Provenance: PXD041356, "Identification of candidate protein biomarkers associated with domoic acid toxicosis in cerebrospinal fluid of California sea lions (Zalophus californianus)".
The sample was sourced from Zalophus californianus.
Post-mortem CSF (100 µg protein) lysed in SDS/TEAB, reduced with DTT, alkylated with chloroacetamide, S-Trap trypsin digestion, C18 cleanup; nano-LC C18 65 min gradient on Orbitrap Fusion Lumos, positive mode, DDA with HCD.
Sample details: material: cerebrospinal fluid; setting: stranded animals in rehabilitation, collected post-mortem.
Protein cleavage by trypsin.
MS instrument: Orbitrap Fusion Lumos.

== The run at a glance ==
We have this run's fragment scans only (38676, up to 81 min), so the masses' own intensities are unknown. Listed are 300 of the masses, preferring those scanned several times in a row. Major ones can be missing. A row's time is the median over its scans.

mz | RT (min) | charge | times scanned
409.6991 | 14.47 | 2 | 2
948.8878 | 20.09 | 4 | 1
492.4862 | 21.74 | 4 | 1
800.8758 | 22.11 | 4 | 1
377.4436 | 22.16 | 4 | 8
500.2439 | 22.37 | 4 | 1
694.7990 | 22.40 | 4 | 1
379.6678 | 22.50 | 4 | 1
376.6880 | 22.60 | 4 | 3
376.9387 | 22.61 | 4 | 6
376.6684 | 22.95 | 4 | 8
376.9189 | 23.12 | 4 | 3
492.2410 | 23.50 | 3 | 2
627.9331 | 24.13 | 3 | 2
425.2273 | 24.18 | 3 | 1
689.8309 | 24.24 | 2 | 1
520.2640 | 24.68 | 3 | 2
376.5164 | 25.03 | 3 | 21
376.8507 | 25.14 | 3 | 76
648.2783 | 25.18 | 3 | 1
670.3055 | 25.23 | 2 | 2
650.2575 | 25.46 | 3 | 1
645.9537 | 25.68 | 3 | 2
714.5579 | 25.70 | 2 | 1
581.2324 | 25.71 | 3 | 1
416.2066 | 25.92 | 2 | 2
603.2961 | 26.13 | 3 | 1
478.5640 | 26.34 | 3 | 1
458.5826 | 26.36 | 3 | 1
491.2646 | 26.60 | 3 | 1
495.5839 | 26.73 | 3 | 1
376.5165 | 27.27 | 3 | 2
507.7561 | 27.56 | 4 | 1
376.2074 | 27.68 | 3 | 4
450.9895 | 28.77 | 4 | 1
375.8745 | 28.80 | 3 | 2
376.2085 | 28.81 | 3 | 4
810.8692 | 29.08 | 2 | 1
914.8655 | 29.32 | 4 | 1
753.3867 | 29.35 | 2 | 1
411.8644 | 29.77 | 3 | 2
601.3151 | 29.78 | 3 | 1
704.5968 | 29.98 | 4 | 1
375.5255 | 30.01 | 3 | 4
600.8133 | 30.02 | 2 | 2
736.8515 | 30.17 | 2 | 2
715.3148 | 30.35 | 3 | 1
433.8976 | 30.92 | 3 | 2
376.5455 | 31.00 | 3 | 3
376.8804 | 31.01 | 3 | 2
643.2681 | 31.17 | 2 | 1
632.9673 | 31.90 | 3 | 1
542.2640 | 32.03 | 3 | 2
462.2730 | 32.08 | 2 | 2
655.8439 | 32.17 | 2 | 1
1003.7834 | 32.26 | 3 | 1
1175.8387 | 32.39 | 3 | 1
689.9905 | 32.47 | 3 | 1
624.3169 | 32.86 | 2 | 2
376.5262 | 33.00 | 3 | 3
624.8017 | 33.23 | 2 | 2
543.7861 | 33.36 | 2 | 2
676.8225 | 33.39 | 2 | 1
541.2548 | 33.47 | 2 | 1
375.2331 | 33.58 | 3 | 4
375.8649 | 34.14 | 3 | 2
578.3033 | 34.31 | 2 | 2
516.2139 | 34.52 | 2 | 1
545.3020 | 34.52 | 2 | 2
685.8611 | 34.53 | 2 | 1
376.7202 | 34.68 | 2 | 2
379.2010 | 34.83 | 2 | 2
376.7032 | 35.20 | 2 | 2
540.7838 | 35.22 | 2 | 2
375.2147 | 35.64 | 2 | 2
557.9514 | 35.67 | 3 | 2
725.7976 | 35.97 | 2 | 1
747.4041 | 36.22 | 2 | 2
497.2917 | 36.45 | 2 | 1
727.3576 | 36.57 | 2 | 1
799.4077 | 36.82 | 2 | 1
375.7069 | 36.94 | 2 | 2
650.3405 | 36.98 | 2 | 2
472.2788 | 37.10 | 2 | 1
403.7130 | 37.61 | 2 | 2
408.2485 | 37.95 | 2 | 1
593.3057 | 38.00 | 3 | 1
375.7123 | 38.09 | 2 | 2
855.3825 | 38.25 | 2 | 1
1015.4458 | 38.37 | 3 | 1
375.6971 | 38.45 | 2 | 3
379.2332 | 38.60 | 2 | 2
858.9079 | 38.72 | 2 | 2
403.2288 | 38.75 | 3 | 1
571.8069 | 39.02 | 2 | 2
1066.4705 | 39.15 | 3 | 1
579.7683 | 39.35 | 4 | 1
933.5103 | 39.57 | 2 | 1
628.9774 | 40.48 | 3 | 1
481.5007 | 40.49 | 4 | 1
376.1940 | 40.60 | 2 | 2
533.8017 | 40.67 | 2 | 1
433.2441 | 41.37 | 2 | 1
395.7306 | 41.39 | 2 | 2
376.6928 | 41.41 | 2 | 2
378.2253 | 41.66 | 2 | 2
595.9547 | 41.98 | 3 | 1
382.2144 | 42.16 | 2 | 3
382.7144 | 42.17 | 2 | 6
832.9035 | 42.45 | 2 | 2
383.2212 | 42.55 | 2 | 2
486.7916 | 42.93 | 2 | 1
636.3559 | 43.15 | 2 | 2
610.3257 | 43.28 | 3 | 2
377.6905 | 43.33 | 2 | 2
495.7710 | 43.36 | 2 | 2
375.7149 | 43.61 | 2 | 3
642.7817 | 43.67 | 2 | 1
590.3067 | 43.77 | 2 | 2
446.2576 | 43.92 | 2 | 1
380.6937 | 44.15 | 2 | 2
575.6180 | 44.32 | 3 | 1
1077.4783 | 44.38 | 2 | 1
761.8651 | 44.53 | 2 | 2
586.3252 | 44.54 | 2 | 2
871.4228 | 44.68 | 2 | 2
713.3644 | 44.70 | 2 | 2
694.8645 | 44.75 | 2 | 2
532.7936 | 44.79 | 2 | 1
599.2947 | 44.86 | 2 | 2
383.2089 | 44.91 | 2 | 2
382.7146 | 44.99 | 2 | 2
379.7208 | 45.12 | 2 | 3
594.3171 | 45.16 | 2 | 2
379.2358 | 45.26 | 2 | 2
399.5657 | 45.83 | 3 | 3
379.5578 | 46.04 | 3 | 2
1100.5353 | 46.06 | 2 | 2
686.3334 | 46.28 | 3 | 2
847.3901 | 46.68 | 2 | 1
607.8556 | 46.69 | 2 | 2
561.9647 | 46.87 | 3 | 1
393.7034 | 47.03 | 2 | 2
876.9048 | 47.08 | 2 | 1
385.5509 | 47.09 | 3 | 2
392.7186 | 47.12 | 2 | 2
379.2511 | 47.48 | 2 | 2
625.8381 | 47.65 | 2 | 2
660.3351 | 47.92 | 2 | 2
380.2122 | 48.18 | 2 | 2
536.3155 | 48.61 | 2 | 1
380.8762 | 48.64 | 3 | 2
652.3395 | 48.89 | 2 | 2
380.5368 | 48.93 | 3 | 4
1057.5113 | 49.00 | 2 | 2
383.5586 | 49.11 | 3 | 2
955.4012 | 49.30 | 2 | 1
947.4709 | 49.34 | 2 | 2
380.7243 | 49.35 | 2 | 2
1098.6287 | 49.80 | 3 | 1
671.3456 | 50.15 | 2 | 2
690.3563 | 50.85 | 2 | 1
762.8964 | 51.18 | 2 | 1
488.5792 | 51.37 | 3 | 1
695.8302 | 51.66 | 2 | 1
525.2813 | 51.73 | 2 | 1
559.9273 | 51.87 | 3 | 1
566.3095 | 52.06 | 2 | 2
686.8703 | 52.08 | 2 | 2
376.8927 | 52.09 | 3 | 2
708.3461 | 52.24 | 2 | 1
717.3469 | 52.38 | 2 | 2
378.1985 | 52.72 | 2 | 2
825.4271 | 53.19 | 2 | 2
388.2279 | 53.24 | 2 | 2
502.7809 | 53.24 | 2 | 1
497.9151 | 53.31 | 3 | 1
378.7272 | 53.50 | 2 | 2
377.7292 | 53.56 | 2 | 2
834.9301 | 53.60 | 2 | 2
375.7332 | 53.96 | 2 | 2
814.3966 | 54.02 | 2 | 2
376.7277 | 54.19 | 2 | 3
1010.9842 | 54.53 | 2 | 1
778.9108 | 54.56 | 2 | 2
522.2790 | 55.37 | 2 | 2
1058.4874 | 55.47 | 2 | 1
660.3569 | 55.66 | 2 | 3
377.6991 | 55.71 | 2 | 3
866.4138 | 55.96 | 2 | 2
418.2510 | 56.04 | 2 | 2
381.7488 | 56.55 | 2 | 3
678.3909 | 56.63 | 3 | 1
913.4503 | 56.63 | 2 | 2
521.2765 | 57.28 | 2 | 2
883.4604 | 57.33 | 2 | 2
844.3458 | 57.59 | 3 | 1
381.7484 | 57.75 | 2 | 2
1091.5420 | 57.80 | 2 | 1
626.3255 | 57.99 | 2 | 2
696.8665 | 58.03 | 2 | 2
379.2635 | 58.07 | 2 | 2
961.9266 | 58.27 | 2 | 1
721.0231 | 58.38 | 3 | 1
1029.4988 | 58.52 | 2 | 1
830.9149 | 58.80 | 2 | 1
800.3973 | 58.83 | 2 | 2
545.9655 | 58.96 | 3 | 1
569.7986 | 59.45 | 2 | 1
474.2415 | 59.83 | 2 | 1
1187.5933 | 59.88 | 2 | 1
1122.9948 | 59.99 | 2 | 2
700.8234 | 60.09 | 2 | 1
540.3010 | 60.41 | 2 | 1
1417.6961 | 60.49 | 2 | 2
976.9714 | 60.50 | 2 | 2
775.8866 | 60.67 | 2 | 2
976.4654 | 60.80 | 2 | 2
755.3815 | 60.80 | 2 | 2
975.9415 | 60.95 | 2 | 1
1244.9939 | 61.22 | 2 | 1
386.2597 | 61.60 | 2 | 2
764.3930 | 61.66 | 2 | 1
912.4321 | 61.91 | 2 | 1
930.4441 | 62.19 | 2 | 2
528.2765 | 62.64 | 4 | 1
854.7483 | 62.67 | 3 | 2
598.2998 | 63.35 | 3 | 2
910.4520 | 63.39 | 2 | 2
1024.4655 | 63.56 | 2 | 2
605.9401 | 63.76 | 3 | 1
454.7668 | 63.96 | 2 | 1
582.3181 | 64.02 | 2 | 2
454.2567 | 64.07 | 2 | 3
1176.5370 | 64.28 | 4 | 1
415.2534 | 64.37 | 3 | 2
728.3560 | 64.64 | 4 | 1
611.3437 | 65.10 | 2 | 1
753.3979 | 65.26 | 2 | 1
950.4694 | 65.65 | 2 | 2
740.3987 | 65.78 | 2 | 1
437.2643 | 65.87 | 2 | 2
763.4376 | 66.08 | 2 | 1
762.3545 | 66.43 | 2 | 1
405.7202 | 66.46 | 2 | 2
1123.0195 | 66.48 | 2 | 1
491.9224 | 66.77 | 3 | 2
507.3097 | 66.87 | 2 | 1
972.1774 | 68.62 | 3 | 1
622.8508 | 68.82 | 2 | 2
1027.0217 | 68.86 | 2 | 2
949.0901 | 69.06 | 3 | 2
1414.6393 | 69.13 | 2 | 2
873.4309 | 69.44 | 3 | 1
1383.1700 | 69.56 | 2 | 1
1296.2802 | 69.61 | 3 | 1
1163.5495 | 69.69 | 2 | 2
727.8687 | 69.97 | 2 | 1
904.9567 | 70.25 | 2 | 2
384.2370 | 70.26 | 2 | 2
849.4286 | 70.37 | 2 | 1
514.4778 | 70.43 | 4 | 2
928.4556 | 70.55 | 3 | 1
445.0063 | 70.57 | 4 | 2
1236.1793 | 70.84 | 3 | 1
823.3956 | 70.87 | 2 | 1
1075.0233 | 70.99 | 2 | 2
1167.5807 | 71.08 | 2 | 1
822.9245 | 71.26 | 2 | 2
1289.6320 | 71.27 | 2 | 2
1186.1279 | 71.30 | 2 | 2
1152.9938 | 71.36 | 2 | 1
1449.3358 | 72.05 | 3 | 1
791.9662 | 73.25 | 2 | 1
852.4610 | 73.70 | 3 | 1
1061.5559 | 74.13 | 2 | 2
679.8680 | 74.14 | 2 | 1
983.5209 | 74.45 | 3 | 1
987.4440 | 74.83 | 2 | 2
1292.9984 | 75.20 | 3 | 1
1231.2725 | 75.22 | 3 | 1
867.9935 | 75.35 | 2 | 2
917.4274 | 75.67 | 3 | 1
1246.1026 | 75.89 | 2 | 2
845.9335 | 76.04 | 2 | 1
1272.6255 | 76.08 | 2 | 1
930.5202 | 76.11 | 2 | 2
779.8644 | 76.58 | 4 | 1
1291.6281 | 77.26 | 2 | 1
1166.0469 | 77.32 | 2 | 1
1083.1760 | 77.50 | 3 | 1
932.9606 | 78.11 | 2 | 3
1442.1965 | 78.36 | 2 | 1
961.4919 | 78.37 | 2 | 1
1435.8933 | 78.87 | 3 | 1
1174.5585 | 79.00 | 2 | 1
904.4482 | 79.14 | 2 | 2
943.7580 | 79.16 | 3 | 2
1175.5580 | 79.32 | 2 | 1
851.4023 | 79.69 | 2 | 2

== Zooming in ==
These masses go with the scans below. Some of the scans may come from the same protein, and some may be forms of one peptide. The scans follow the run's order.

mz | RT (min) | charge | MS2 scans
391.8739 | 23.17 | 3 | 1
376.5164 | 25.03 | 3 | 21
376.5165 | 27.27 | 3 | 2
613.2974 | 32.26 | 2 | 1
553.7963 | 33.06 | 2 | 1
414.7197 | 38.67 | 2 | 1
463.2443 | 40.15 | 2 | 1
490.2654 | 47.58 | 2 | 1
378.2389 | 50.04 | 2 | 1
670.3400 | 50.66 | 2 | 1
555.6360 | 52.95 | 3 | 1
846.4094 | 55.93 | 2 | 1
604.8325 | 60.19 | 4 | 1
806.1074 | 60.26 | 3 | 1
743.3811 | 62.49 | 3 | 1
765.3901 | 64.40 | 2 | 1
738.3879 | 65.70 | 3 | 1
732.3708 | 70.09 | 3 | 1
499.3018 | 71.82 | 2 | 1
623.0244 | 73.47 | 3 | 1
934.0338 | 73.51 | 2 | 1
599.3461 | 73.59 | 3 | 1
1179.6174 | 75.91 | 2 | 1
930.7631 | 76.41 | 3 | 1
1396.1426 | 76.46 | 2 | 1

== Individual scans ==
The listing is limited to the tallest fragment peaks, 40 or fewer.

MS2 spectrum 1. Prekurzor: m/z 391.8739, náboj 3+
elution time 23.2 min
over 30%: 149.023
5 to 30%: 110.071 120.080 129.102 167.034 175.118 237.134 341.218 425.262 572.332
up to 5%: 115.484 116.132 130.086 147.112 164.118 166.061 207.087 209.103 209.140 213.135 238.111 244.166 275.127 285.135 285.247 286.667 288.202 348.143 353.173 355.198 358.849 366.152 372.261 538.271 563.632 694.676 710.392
Best match: VHNNHFHIR (prob. 99%)
From: Actin-binding LIM protein 3 isoform X1 (ABLIM3, A0A6J2E1H6)
Marked peaks:
110.071	immonium H
425.262	y3
572.332	y4
175.118	y1
120.080	immonium F
237.134	b2
288.202	y2
358.849	y8^3
355.198	y5^2
366.152	int. HNN
213.135	y3^2
286.667	y4^2
209.140	a2

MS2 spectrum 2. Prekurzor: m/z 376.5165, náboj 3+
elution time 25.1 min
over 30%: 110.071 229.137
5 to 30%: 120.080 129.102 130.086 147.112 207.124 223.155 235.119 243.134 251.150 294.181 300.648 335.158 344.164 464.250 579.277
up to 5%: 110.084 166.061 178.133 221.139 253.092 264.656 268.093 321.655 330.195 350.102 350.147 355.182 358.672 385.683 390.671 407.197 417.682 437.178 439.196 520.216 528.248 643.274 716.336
Best match: HLPHDSM(+15.99)FK (prob. 99%)
From: Citrate synthase (CS, A0A6J2D0C5)
Marked peaks:
110.071	immonium H
120.080	immonium F
344.164	b6^2
251.150	b2
300.648	b5^2
129.102	y1-H2O
223.155	a2
243.134	b4^2
335.158	b6-H2O^2
579.277	y5-CH4SO
130.086	y1-NH3
147.112	y1
294.181	y2
464.250	y4-CH4SO
235.119	int. PH
207.124	int. PH-CO
358.672	y6-CH4SO^2
390.671	y6^2
643.274	y5
355.182	p-CH4SO^3
350.147	int. PHD
528.248	y4
716.336	y6-CH4SO
407.197	y7-CH4SO^2
439.196	y7^2
253.092	int. HD
417.682	b7^2
350.102	int. DSM(+15.99)
437.178	int. PHDS
330.195	b3-H2O

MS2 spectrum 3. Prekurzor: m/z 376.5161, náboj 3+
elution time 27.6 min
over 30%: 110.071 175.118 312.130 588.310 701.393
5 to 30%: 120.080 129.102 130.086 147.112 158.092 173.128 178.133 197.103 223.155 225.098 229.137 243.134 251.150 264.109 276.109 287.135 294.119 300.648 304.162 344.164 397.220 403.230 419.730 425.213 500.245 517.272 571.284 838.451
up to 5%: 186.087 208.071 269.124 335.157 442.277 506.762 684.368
The same precursor as scan 2, but 3 min later. The peaks in common include that scan's b2, b4^2, b5^2, b6^2 and y1.
Best match: HLPHDSM(+15.99)FK (prob. 99%)
From: Citrate synthase (CS, A0A6J2D0C5)
Marked peaks:
110.071	immonium H
223.155	a2
251.150	b2
129.102	y1-H2O
147.112	y1
120.080	immonium F
130.086	y1-NH3
300.648	b5^2
344.164	b6^2
243.134	b4^2
335.157	b6-H2O^2

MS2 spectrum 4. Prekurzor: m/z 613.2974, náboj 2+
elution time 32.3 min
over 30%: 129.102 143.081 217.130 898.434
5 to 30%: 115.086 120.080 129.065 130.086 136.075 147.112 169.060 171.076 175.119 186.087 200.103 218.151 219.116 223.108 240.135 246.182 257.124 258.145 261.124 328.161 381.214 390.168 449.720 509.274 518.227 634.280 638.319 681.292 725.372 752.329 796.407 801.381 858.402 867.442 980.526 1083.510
Best match: AAGQPYEQYAK (prob. 99%)
From: Cyclin-G-associated kinase (GAK, A0A6P9F957)
Marked peaks:
898.434	y7
143.081	b2
129.102	y1-H2O
136.075	immonium Y
115.086	a2
147.112	y1
186.087	int. GQ
449.720	y7^2
801.381	y6
130.086	y1-NH3
518.227	int. QPYE
509.274	y4
638.319	y5
681.292	int. PYEQY
129.065	int. AG
257.124	int. AGQ
200.103	b3
752.329	int. PYEQYA
381.214	y3
328.161	b4
1083.510	y9
390.168	int. PYE
218.151	y2
261.124	int. PY

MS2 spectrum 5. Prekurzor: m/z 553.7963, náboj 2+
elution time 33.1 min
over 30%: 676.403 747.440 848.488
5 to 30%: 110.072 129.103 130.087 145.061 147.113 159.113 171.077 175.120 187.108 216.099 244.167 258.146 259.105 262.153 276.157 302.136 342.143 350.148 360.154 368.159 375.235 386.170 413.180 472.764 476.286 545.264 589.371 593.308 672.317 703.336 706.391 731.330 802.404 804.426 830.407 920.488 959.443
Best match: SVDVIPDHPK (prob. 99%)
From: F-actin-capping protein subunit beta (CAPZB, A0A6J2EW18)
Marked peaks:
159.113	a2
593.308	y5
129.103	y1-H2O
147.113	y1
302.136	b3
920.488	y8
187.108	b2
130.087	y1-NH3
706.391	y6
110.072	immonium H
244.167	y2

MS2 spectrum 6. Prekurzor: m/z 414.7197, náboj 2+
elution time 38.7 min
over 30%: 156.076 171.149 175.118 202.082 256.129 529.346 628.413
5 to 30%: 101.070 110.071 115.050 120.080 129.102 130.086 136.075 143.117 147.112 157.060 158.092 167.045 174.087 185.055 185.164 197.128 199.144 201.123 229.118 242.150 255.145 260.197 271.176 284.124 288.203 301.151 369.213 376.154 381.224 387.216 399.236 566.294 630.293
Best match: VVDLM(+15.99)VH (prob. 40%) / other (prob. 60%)
From: Glyceraldehyde-3-phosphate dehydrogenase (GAPDH, A0A6J2D4H4), if the peptide is right
Marked peaks:
171.149	a2
156.076	y1
110.071	immonium H
255.145	y2
566.294	y5-CH4SO
630.293	y5
199.144	b2

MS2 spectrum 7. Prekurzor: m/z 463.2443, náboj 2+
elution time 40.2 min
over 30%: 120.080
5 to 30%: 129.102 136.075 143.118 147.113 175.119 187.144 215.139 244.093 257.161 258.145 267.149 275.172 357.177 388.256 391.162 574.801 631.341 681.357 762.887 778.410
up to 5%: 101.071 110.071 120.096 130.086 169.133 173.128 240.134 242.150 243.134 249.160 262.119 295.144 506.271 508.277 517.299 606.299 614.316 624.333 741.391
Best match: FFNEIQK (prob. 99%)
From: Synaptotagmin (SYT2, A0A6J2EP17)
Marked peaks:
120.080	immonium F
267.149	a2
631.341	y5
778.410	y6
244.093	int. NE
258.145	y2-NH3
275.172	y2
357.177	int. NEI
129.102	y1-H2O
257.161	y2-H2O
391.162	int. FNE
388.256	y3
147.113	y1
215.139	int. EI-CO
614.316	y5-NH3
517.299	y4
130.086	y1-NH3
262.119	int. FN
243.134	int. EI
242.150	int. IQ
101.071	immonium Q
295.144	b2

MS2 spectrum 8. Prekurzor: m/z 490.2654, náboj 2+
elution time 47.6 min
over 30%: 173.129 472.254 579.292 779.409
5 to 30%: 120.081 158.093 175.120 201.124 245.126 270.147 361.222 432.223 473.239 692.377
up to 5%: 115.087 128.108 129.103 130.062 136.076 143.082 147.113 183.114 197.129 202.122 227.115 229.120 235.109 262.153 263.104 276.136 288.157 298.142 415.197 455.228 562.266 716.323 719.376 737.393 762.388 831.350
Best match: SISIFQER (prob. 99%)
From: Glyceraldehyde-3-phosphate dehydrogenase (GAPDH, A0A6J2D4H4)
Marked peaks:
173.129	a2
779.409	y6
579.292	y4
175.120	y1
201.124	b2
120.081	immonium F
692.377	y5
158.093	y1-NH3
270.147	b3-H2O
432.223	y3
288.157	b3
562.266	y4-NH3
276.136	int. FQ
183.114	b2-H2O
762.388	y6-NH3
415.197	y3-NH3

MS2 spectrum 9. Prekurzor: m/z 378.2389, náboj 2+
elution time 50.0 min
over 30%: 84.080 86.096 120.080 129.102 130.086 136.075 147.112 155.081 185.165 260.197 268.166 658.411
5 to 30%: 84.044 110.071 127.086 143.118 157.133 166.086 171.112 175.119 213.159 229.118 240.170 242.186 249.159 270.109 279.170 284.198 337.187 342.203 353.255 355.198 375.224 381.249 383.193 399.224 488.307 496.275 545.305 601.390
Best match: PGLLDLK (prob. 90%)
Marked peaks:
86.096	immonium L/I
147.112	y1
260.197	y2
129.102	y1-H2O
155.081	b2
130.086	y1-NH3
268.166	b3
84.080	immonium K-NH3
658.411	y6
399.224	int. GLLD
171.112	int. GL
496.275	b5
375.224	y3
143.118	int. GL-CO
488.307	y4
127.086	a2
229.118	int. LD
342.203	int. LLD
242.186	y2-H2O
284.198	int. GLL
353.255	a4
240.170	a3
601.390	y5
381.249	b4

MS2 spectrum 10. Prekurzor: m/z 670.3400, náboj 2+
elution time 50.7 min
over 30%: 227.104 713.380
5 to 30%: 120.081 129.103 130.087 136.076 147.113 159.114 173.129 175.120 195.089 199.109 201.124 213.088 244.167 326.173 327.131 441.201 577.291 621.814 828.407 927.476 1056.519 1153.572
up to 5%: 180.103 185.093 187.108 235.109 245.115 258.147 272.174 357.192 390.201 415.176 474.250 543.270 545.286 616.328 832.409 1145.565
Best match: SVPEVDPAAAMPR (prob. 99%)
From: TOM1-like protein 2 isoform X1 (TOM1L2, A0A6J2FMU7)
Marked peaks:
713.380	y7
227.104	int. PE
927.476	y9
828.407	y8
441.201	int. PEVD
199.109	int. PE-CO
577.291	y11^2
1153.572	y11
1056.519	y10
159.114	a2
326.173	int. VPE
175.120	y1
213.088	int. DP
616.328	y6
545.286	y5
187.108	b2
272.174	y2
185.093	int. DP-CO
474.250	y4
357.192	y7^2

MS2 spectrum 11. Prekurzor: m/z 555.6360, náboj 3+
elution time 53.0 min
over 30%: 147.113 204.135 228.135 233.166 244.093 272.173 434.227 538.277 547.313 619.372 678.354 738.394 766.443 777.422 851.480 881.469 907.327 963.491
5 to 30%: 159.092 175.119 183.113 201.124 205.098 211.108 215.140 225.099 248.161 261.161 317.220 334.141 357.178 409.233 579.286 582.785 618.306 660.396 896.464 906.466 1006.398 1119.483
Best match: HSLKPEEEVDALLGK (prob. 75%) / other (prob. 25%)
From: Synaptotagmin (SYT2, A0A6J2EP17), if the peptide is right
Marked peaks:
204.135	y2
147.113	y1
582.785	b10^2
618.306	b11^2
317.220	y3
225.099	b2

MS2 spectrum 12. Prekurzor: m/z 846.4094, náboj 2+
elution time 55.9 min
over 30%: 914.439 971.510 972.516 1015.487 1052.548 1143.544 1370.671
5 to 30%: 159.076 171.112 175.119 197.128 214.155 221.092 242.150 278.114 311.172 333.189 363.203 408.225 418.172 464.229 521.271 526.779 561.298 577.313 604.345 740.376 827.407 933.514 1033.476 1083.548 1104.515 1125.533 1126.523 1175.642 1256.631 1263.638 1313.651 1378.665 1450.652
Best match: SAYGGLQTSSYLMSAR (prob. 99%)
From: Neurofilament light polypeptide (NEFL, A0A6J2DKJ9)
Marked peaks:
1015.487	y9
1143.544	y10
914.439	y8
1370.671	y13
175.119	y1
1313.651	y12
827.407	y7
278.114	int. YGG
1126.523	y10-NH3
1256.631	y11
464.229	y4
333.189	y3
1125.533	y10-H2O
740.376	y6
242.150	int. LQ
577.313	y5
418.172	b5-H2O
171.112	int. GL
214.155	int. LQ-CO
221.092	int. YG
159.076	b2

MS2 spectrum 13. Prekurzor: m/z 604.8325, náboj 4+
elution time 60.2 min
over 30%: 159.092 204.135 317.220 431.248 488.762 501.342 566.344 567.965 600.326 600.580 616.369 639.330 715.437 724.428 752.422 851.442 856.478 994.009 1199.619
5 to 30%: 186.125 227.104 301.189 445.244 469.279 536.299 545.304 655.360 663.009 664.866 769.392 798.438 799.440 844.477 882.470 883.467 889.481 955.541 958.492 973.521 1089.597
Best match: RPIAQWHSLKPEEEVDALLGK (prob. 99%)
From: Synaptotagmin (SYT2, A0A6J2EP17)
Marked peaks:
204.135	y2
566.344	b5
616.369	y6
639.330	b16^3
752.422	b6
317.220	y3
994.009	b17^2
159.092	immonium W
1199.619	y11
600.326	p-H2O^4
488.762	b8^2
715.437	y7
851.442	b14^2
600.580	p-NH3^4
567.965	b14^3
724.428	a6
501.342	y5
663.009	b17^3
1089.597	b9
545.304	b9^2
186.125	y2-H2O
445.244	b7^2
844.477	y8
958.492	b16^2
536.299	b9-H2O^2
227.104	int. PE
973.521	y9
889.481	b7
655.360	y12-H2O^2

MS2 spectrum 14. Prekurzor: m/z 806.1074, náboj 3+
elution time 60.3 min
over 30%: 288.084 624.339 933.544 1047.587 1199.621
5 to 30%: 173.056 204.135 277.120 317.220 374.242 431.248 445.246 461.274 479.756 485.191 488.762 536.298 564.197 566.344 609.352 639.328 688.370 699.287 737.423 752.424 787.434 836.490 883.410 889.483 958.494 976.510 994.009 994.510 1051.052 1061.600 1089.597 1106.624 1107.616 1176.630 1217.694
The same neutral mass as scan 13, at another charge and at about the same time. Recurring here: that scan's b7^2, b8^2, b9, b16^2, b17^2, y2, y3 and y11.
Best match: RPIAQWHSLKPEEEVDALLGK (prob. 99%)
From: Synaptotagmin (SYT2, A0A6J2EP17)
Marked peaks:
1199.621	y11
488.762	b8^2
204.135	y2
479.756	b8-H2O^2
994.510	b17^2 M+1
752.424	b6
317.220	y3
1217.694	b10
1089.597	b9
889.483	b7
445.246	b7^2
994.009	b17^2
485.191	int. PEEE
609.352	b10^2
958.494	b16^2
699.287	int. PEEEVD
976.510	b8
1061.600	a9
536.298	b9-H2O^2
566.344	b5

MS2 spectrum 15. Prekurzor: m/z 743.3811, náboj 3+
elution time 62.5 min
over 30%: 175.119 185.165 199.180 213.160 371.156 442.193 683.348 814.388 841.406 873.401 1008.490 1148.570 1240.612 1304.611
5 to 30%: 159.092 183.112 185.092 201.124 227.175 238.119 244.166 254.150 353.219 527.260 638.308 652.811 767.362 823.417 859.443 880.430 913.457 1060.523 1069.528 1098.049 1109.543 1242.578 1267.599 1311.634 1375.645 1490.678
Best match: VIISAPSANAPM(+15.99)FVMGVNHEK (prob. 90%)
From: a variant or close relative of Glyceraldehyde-3-phosphate dehydrogenase (GAPDH, A0A6J2D4H4)
Marked peaks:
1304.611	y11
185.165	a2
213.160	b2
1240.612	y11-CH4SO
814.388	y7
683.348	y6
1008.490	y19^2
652.811	y11^2
1375.645	y12
527.260	y4
913.457	y8
1060.523	y9

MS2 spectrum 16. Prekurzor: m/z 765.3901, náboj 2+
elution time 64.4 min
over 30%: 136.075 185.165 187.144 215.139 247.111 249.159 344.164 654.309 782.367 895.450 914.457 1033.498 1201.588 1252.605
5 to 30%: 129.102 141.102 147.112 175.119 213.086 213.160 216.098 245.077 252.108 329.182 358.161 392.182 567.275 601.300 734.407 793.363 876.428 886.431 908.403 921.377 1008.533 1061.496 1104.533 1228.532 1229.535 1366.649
Best match: TLNPAFNETFTFK (prob. 99%)
From: Synaptotagmin (SYT2, A0A6J2EP17)
Marked peaks:
187.144	a2
1201.588	y10
215.139	b2
1033.498	y8
129.102	y1-H2O
886.431	y7
1104.533	y9
147.112	y1
601.300	y10^2
329.182	b3

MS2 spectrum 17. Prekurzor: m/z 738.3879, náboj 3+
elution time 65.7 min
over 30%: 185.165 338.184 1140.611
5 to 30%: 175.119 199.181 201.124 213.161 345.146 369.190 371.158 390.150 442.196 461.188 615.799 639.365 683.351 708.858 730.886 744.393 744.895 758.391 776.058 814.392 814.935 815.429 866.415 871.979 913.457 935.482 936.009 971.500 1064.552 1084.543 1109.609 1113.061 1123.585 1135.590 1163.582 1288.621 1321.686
Best match: VIISAPSANAPMFVMGVNHEK picked at isotope +1 (prob. 85%) / other (prob. 15%)
From: a variant or close relative of Glyceraldehyde-3-phosphate dehydrogenase (GAPDH, A0A6J2D4H4)
Marked peaks:
185.165	a2
1288.621	y11
213.161	b2
814.392	y7
683.351	y6
913.457	y8
1135.590	b12-NH3

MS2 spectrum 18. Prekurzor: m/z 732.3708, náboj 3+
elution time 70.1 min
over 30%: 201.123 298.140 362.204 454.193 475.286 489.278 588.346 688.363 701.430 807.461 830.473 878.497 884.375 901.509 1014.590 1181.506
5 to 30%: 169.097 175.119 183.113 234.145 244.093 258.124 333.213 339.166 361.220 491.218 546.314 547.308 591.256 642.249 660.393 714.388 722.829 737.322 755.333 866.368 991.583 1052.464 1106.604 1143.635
Best match: GSDHSASLEPAELAELVQSVR (prob. 99%)
From: N-acetylneuraminate-9-phosphate synthase (NANS, A0A6J2EP13)
Marked peaks:
884.375	b9
901.509	y8
830.473	y7
588.346	y5
298.140	int. EPA
701.430	y6
1181.506	b12
1014.590	y9
489.278	y4
201.123	int. SL
175.119	y1
1143.635	y10
361.220	y3
591.256	b12^2
755.333	b8
169.097	int. PA
737.322	b8-H2O
183.113	int. SL-H2O
1052.464	b11
866.368	b9-H2O
642.249	b7
491.218	b10^2
Apparently also in the isolation window: EVQDLAFLDVVSK/2 at m/z 731.90, with y2 234.145, y3 333.213, y5 547.308, y6 660.393, y7 807.461, y8 878.497, y9 991.583, y10 1106.604

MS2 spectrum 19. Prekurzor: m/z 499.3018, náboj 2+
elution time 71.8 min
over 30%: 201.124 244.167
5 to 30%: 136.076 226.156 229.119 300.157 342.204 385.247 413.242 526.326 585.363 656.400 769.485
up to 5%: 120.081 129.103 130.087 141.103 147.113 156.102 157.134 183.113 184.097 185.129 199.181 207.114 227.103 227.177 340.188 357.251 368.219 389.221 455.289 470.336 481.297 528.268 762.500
Best match: DILADLIPK (prob. 99%)
From: Citrate synthase (CS, A0A6J2D0C5)
Marked peaks:
201.124	a2
244.167	y2
413.242	b4
229.119	b2
300.157	int. LAD
769.485	y7
656.400	y6
385.247	y7^2
226.156	y2-H2O
342.204	b3
585.363	y5
147.113	y1
129.103	y1-H2O
357.251	y3
470.336	y4
157.134	int. LA-CO
185.129	int. LA
199.181	int. IL-CO
528.268	b5
227.177	int. IL
130.087	y1-NH3

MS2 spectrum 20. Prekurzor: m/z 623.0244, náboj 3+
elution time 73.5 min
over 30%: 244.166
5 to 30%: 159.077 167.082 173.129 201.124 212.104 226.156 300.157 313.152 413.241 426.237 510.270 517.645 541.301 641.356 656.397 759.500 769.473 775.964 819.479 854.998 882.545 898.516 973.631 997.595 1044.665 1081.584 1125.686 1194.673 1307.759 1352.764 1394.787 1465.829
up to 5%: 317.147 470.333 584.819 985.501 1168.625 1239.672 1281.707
Relative to scan 19, this peptide measures about 869.46 Da heavier. The peaks in common include that scan's y2, y4 and y6.
Best match: ASASPTNLKDILADLIPK (prob. 99%)
From: Citrate synthase (CS, A0A6J2D0C5)
Marked peaks:
244.166	y2
775.964	y14^2
159.077	b2
212.104	b3-H2O
819.479	y15^2
226.156	y2-H2O
656.397	y6
854.998	y16^2
997.595	y9
1125.686	y10
413.241	int. DILA
300.157	int. LAD
898.516	y17^2
426.237	int. PTNL
313.152	int. PTN
317.147	b4
470.333	y4
985.501	b10

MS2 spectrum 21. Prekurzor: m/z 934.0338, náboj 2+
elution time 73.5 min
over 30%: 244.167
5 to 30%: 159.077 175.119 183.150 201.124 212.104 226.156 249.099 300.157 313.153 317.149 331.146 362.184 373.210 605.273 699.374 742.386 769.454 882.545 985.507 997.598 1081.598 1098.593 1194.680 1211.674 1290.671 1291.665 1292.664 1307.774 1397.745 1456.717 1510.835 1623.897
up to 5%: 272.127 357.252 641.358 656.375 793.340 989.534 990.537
The same neutral mass as scan 20, in a different charge state and at about the same time. Shared peaks include that scan's b2, b4, b10, y2 and y9.
Best match: ASASPTNLKDILADLIPK (prob. 99%)
From: Citrate synthase (CS, A0A6J2D0C5)
Marked peaks:
244.167	y2
226.156	y2-H2O
1098.593	b11
1397.745	b14
212.104	b3-H2O
699.374	b14^2
1211.674	b12
985.507	b10
1510.835	b15
300.157	int. LAD
317.149	b4
1623.897	b16
159.077	b2
742.386	b8
997.598	y9
313.153	int. PTN
357.252	y3

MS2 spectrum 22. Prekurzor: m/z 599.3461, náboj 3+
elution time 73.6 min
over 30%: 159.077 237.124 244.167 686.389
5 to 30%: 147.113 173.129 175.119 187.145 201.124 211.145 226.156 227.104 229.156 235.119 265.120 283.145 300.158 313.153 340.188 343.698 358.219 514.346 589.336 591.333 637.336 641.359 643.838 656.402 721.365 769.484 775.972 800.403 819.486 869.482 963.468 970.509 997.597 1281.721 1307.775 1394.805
Against scan 20, the neutral mass is about 71.03 Da lighter. The peaks in common include that scan's y2, y6, y9, y14^2 and y15^2.
Best match: SASPTNLKDILADLIPK (prob. 90%)
From: Citrate synthase (CS, A0A6J2D0C5)
Marked peaks:
244.167	y2
159.077	b2
656.402	y6
147.113	y1
819.486	y15^2
226.156	y2-H2O
775.972	y14^2
769.484	y7
313.153	int. PTN
300.158	int. LAD
997.597	y9

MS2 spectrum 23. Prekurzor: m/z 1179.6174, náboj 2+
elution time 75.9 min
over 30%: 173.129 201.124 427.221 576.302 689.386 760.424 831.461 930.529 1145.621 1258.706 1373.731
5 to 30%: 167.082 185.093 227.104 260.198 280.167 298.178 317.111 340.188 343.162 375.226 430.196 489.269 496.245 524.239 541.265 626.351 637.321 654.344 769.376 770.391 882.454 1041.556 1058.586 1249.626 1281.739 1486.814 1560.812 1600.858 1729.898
Best match: SLMPSLENLDLSQVAAISNDLK (prob. 98%)
From: Neurofilament light polypeptide (NEFL, A0A6J2DKJ9)
Marked peaks:
576.302	y5
831.461	y8
1145.621	y11
1373.731	y13
760.424	y7
689.386	y6
173.129	a2
201.124	b2
427.221	int. PSLE
1258.706	y12
930.529	y9
1600.858	y15
654.344	int. PSLENL
260.198	y2
280.167	int. PSL-H2O
541.265	int. PSLEN
1486.814	y14
1058.586	y10
317.111	int. SND
1729.898	y16
298.178	int. PSL
489.269	y4
185.093	int. PS
430.196	int. ISND
167.082	int. PS-H2O
1041.556	y10-NH3
375.226	y3
343.162	int. NLD

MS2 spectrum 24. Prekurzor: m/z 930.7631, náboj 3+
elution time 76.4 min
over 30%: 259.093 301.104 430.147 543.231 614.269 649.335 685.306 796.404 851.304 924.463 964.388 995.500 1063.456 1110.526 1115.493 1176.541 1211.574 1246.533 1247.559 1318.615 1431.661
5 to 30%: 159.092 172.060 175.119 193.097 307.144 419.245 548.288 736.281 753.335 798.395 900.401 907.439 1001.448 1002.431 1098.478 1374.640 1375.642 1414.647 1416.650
Best match: LDWSHNFTNMLGYTDAQFTELMR (prob. 99%)
From: Citrate synthase (CS, A0A6J2D0C5)
Marked peaks:
1431.661	y12
1211.574	y10
995.500	y8
1110.526	y9
796.404	y6
1115.493	b9
924.463	y7
1246.533	b10
649.335	y5
175.119	y1
419.245	y3
1416.650	b12
900.401	b7
1375.642	y11 M+1
1374.640	y11
548.288	y4
753.335	b6
159.092	immonium W
1001.448	b8
907.439	y7-NH3

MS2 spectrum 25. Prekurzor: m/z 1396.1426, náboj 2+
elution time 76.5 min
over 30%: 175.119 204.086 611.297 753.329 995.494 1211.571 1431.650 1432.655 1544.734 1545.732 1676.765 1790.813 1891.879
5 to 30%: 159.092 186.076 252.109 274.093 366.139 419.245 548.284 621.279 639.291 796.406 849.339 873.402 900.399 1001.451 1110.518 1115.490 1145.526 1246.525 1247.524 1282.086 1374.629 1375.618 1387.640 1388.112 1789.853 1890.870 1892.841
Best match: LDWSHNFTNMLGYTDAQFTELMR picked at isotope +1 (prob. 99%)
From: Citrate synthase (CS, A0A6J2D0C5)
Marked peaks:
1432.655	y12 M+1
995.494	y8
1431.650	y12
1891.879	y16 M+1
1545.732	y13 M+1
611.297	a5
753.329	b6
1544.734	y13
1211.571	y10
175.119	y1
252.109	int. HN
1110.518	y9
900.399	b7
1890.870	y16
1247.524	b10 M+1
159.092	immonium W
621.279	b5-H2O
796.406	y6
639.291	b5
1374.629	y11
1115.490	b9
1001.451	b8
419.245	y3
1246.525	b10
1789.853	y15
548.284	y4

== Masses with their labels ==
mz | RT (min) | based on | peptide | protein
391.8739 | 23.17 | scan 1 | VHNNHFHIR | ABLIM3
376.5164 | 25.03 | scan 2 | HLPHDSM(+15.99)FK | Citrate synthase (A0A6J2D0C5)
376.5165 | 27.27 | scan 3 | HLPHDSM(+15.99)FK | Citrate synthase (A0A6J2D0C5)
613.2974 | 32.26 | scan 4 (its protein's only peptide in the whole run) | AAGQPYEQYAK | GAK (rests on one peptide)
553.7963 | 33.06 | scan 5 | SVDVIPDHPK | CAPZB
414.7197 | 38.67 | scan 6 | VVDLM(+15.99)VH (only a guess) | GAPDH, if the peptide is right
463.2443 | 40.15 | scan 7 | FFNEIQK | SYT2
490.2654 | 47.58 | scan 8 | SISIFQER | GAPDH
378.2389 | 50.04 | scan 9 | PGLLDLK | -
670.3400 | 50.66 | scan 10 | SVPEVDPAAAMPR | TOM1L2
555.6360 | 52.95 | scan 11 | HSLKPEEEVDALLGK (uncertain) | SYT2, if the peptide is right
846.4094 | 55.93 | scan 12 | SAYGGLQTSSYLMSAR | NEFL
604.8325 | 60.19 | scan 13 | RPIAQWHSLKPEEEVDALLGK | SYT2
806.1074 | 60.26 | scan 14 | RPIAQWHSLKPEEEVDALLGK | SYT2
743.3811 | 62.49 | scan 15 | VIISAPSANAPM(+15.99)FVMGVNHEK | a variant or close relative of GAPDH
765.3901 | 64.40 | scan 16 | TLNPAFNETFTFK | SYT2
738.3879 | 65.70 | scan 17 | VIISAPSANAPMFVMGVNHEK picked at isotope +1 | a variant or close relative of GAPDH
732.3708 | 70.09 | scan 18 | GSDHSASLEPAELAELVQSVR | NANS
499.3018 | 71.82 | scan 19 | DILADLIPK | Citrate synthase (A0A6J2D0C5)
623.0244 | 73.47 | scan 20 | ASASPTNLKDILADLIPK | Citrate synthase (A0A6J2D0C5)
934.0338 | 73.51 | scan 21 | ASASPTNLKDILADLIPK | Citrate synthase (A0A6J2D0C5)
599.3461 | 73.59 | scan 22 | SASPTNLKDILADLIPK | Citrate synthase (A0A6J2D0C5)
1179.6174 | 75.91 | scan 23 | SLMPSLENLDLSQVAAISNDLK | NEFL
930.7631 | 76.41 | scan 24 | LDWSHNFTNMLGYTDAQFTELMR | Citrate synthase (A0A6J2D0C5)
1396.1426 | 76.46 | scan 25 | LDWSHNFTNMLGYTDAQFTELMR picked at isotope +1 | Citrate synthase (A0A6J2D0C5)

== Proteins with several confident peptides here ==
- Scans 2, 3, 19, 20, 21, 22, 24 and 25: 5 peptides of Citrate synthase (CS, A0A6J2D0C5). These scans cover residues 26-43, 234-256 and 367-375 of its 466 residues.
- Scans 7, 13, 14 and 16: 3 peptides of Synaptotagmin (SYT2, A0A6J2EP17). These scans cover residues 51-57, 199-211 and 397-417 of its 419 residues. Scan 11 may belong here too.
- Scans 8, 15 and 17: 2 peptides of Glyceraldehyde-3-phosphate dehydrogenase (GAPDH, A0A6J2D4H4) or of its close relatives. Scan 6 may belong here too.
- Scans 12 and 23: 2 peptides of Neurofilament light polypeptide (NEFL, A0A6J2DKJ9). These scans cover residues 63-84 and 423-438 of its 548 residues.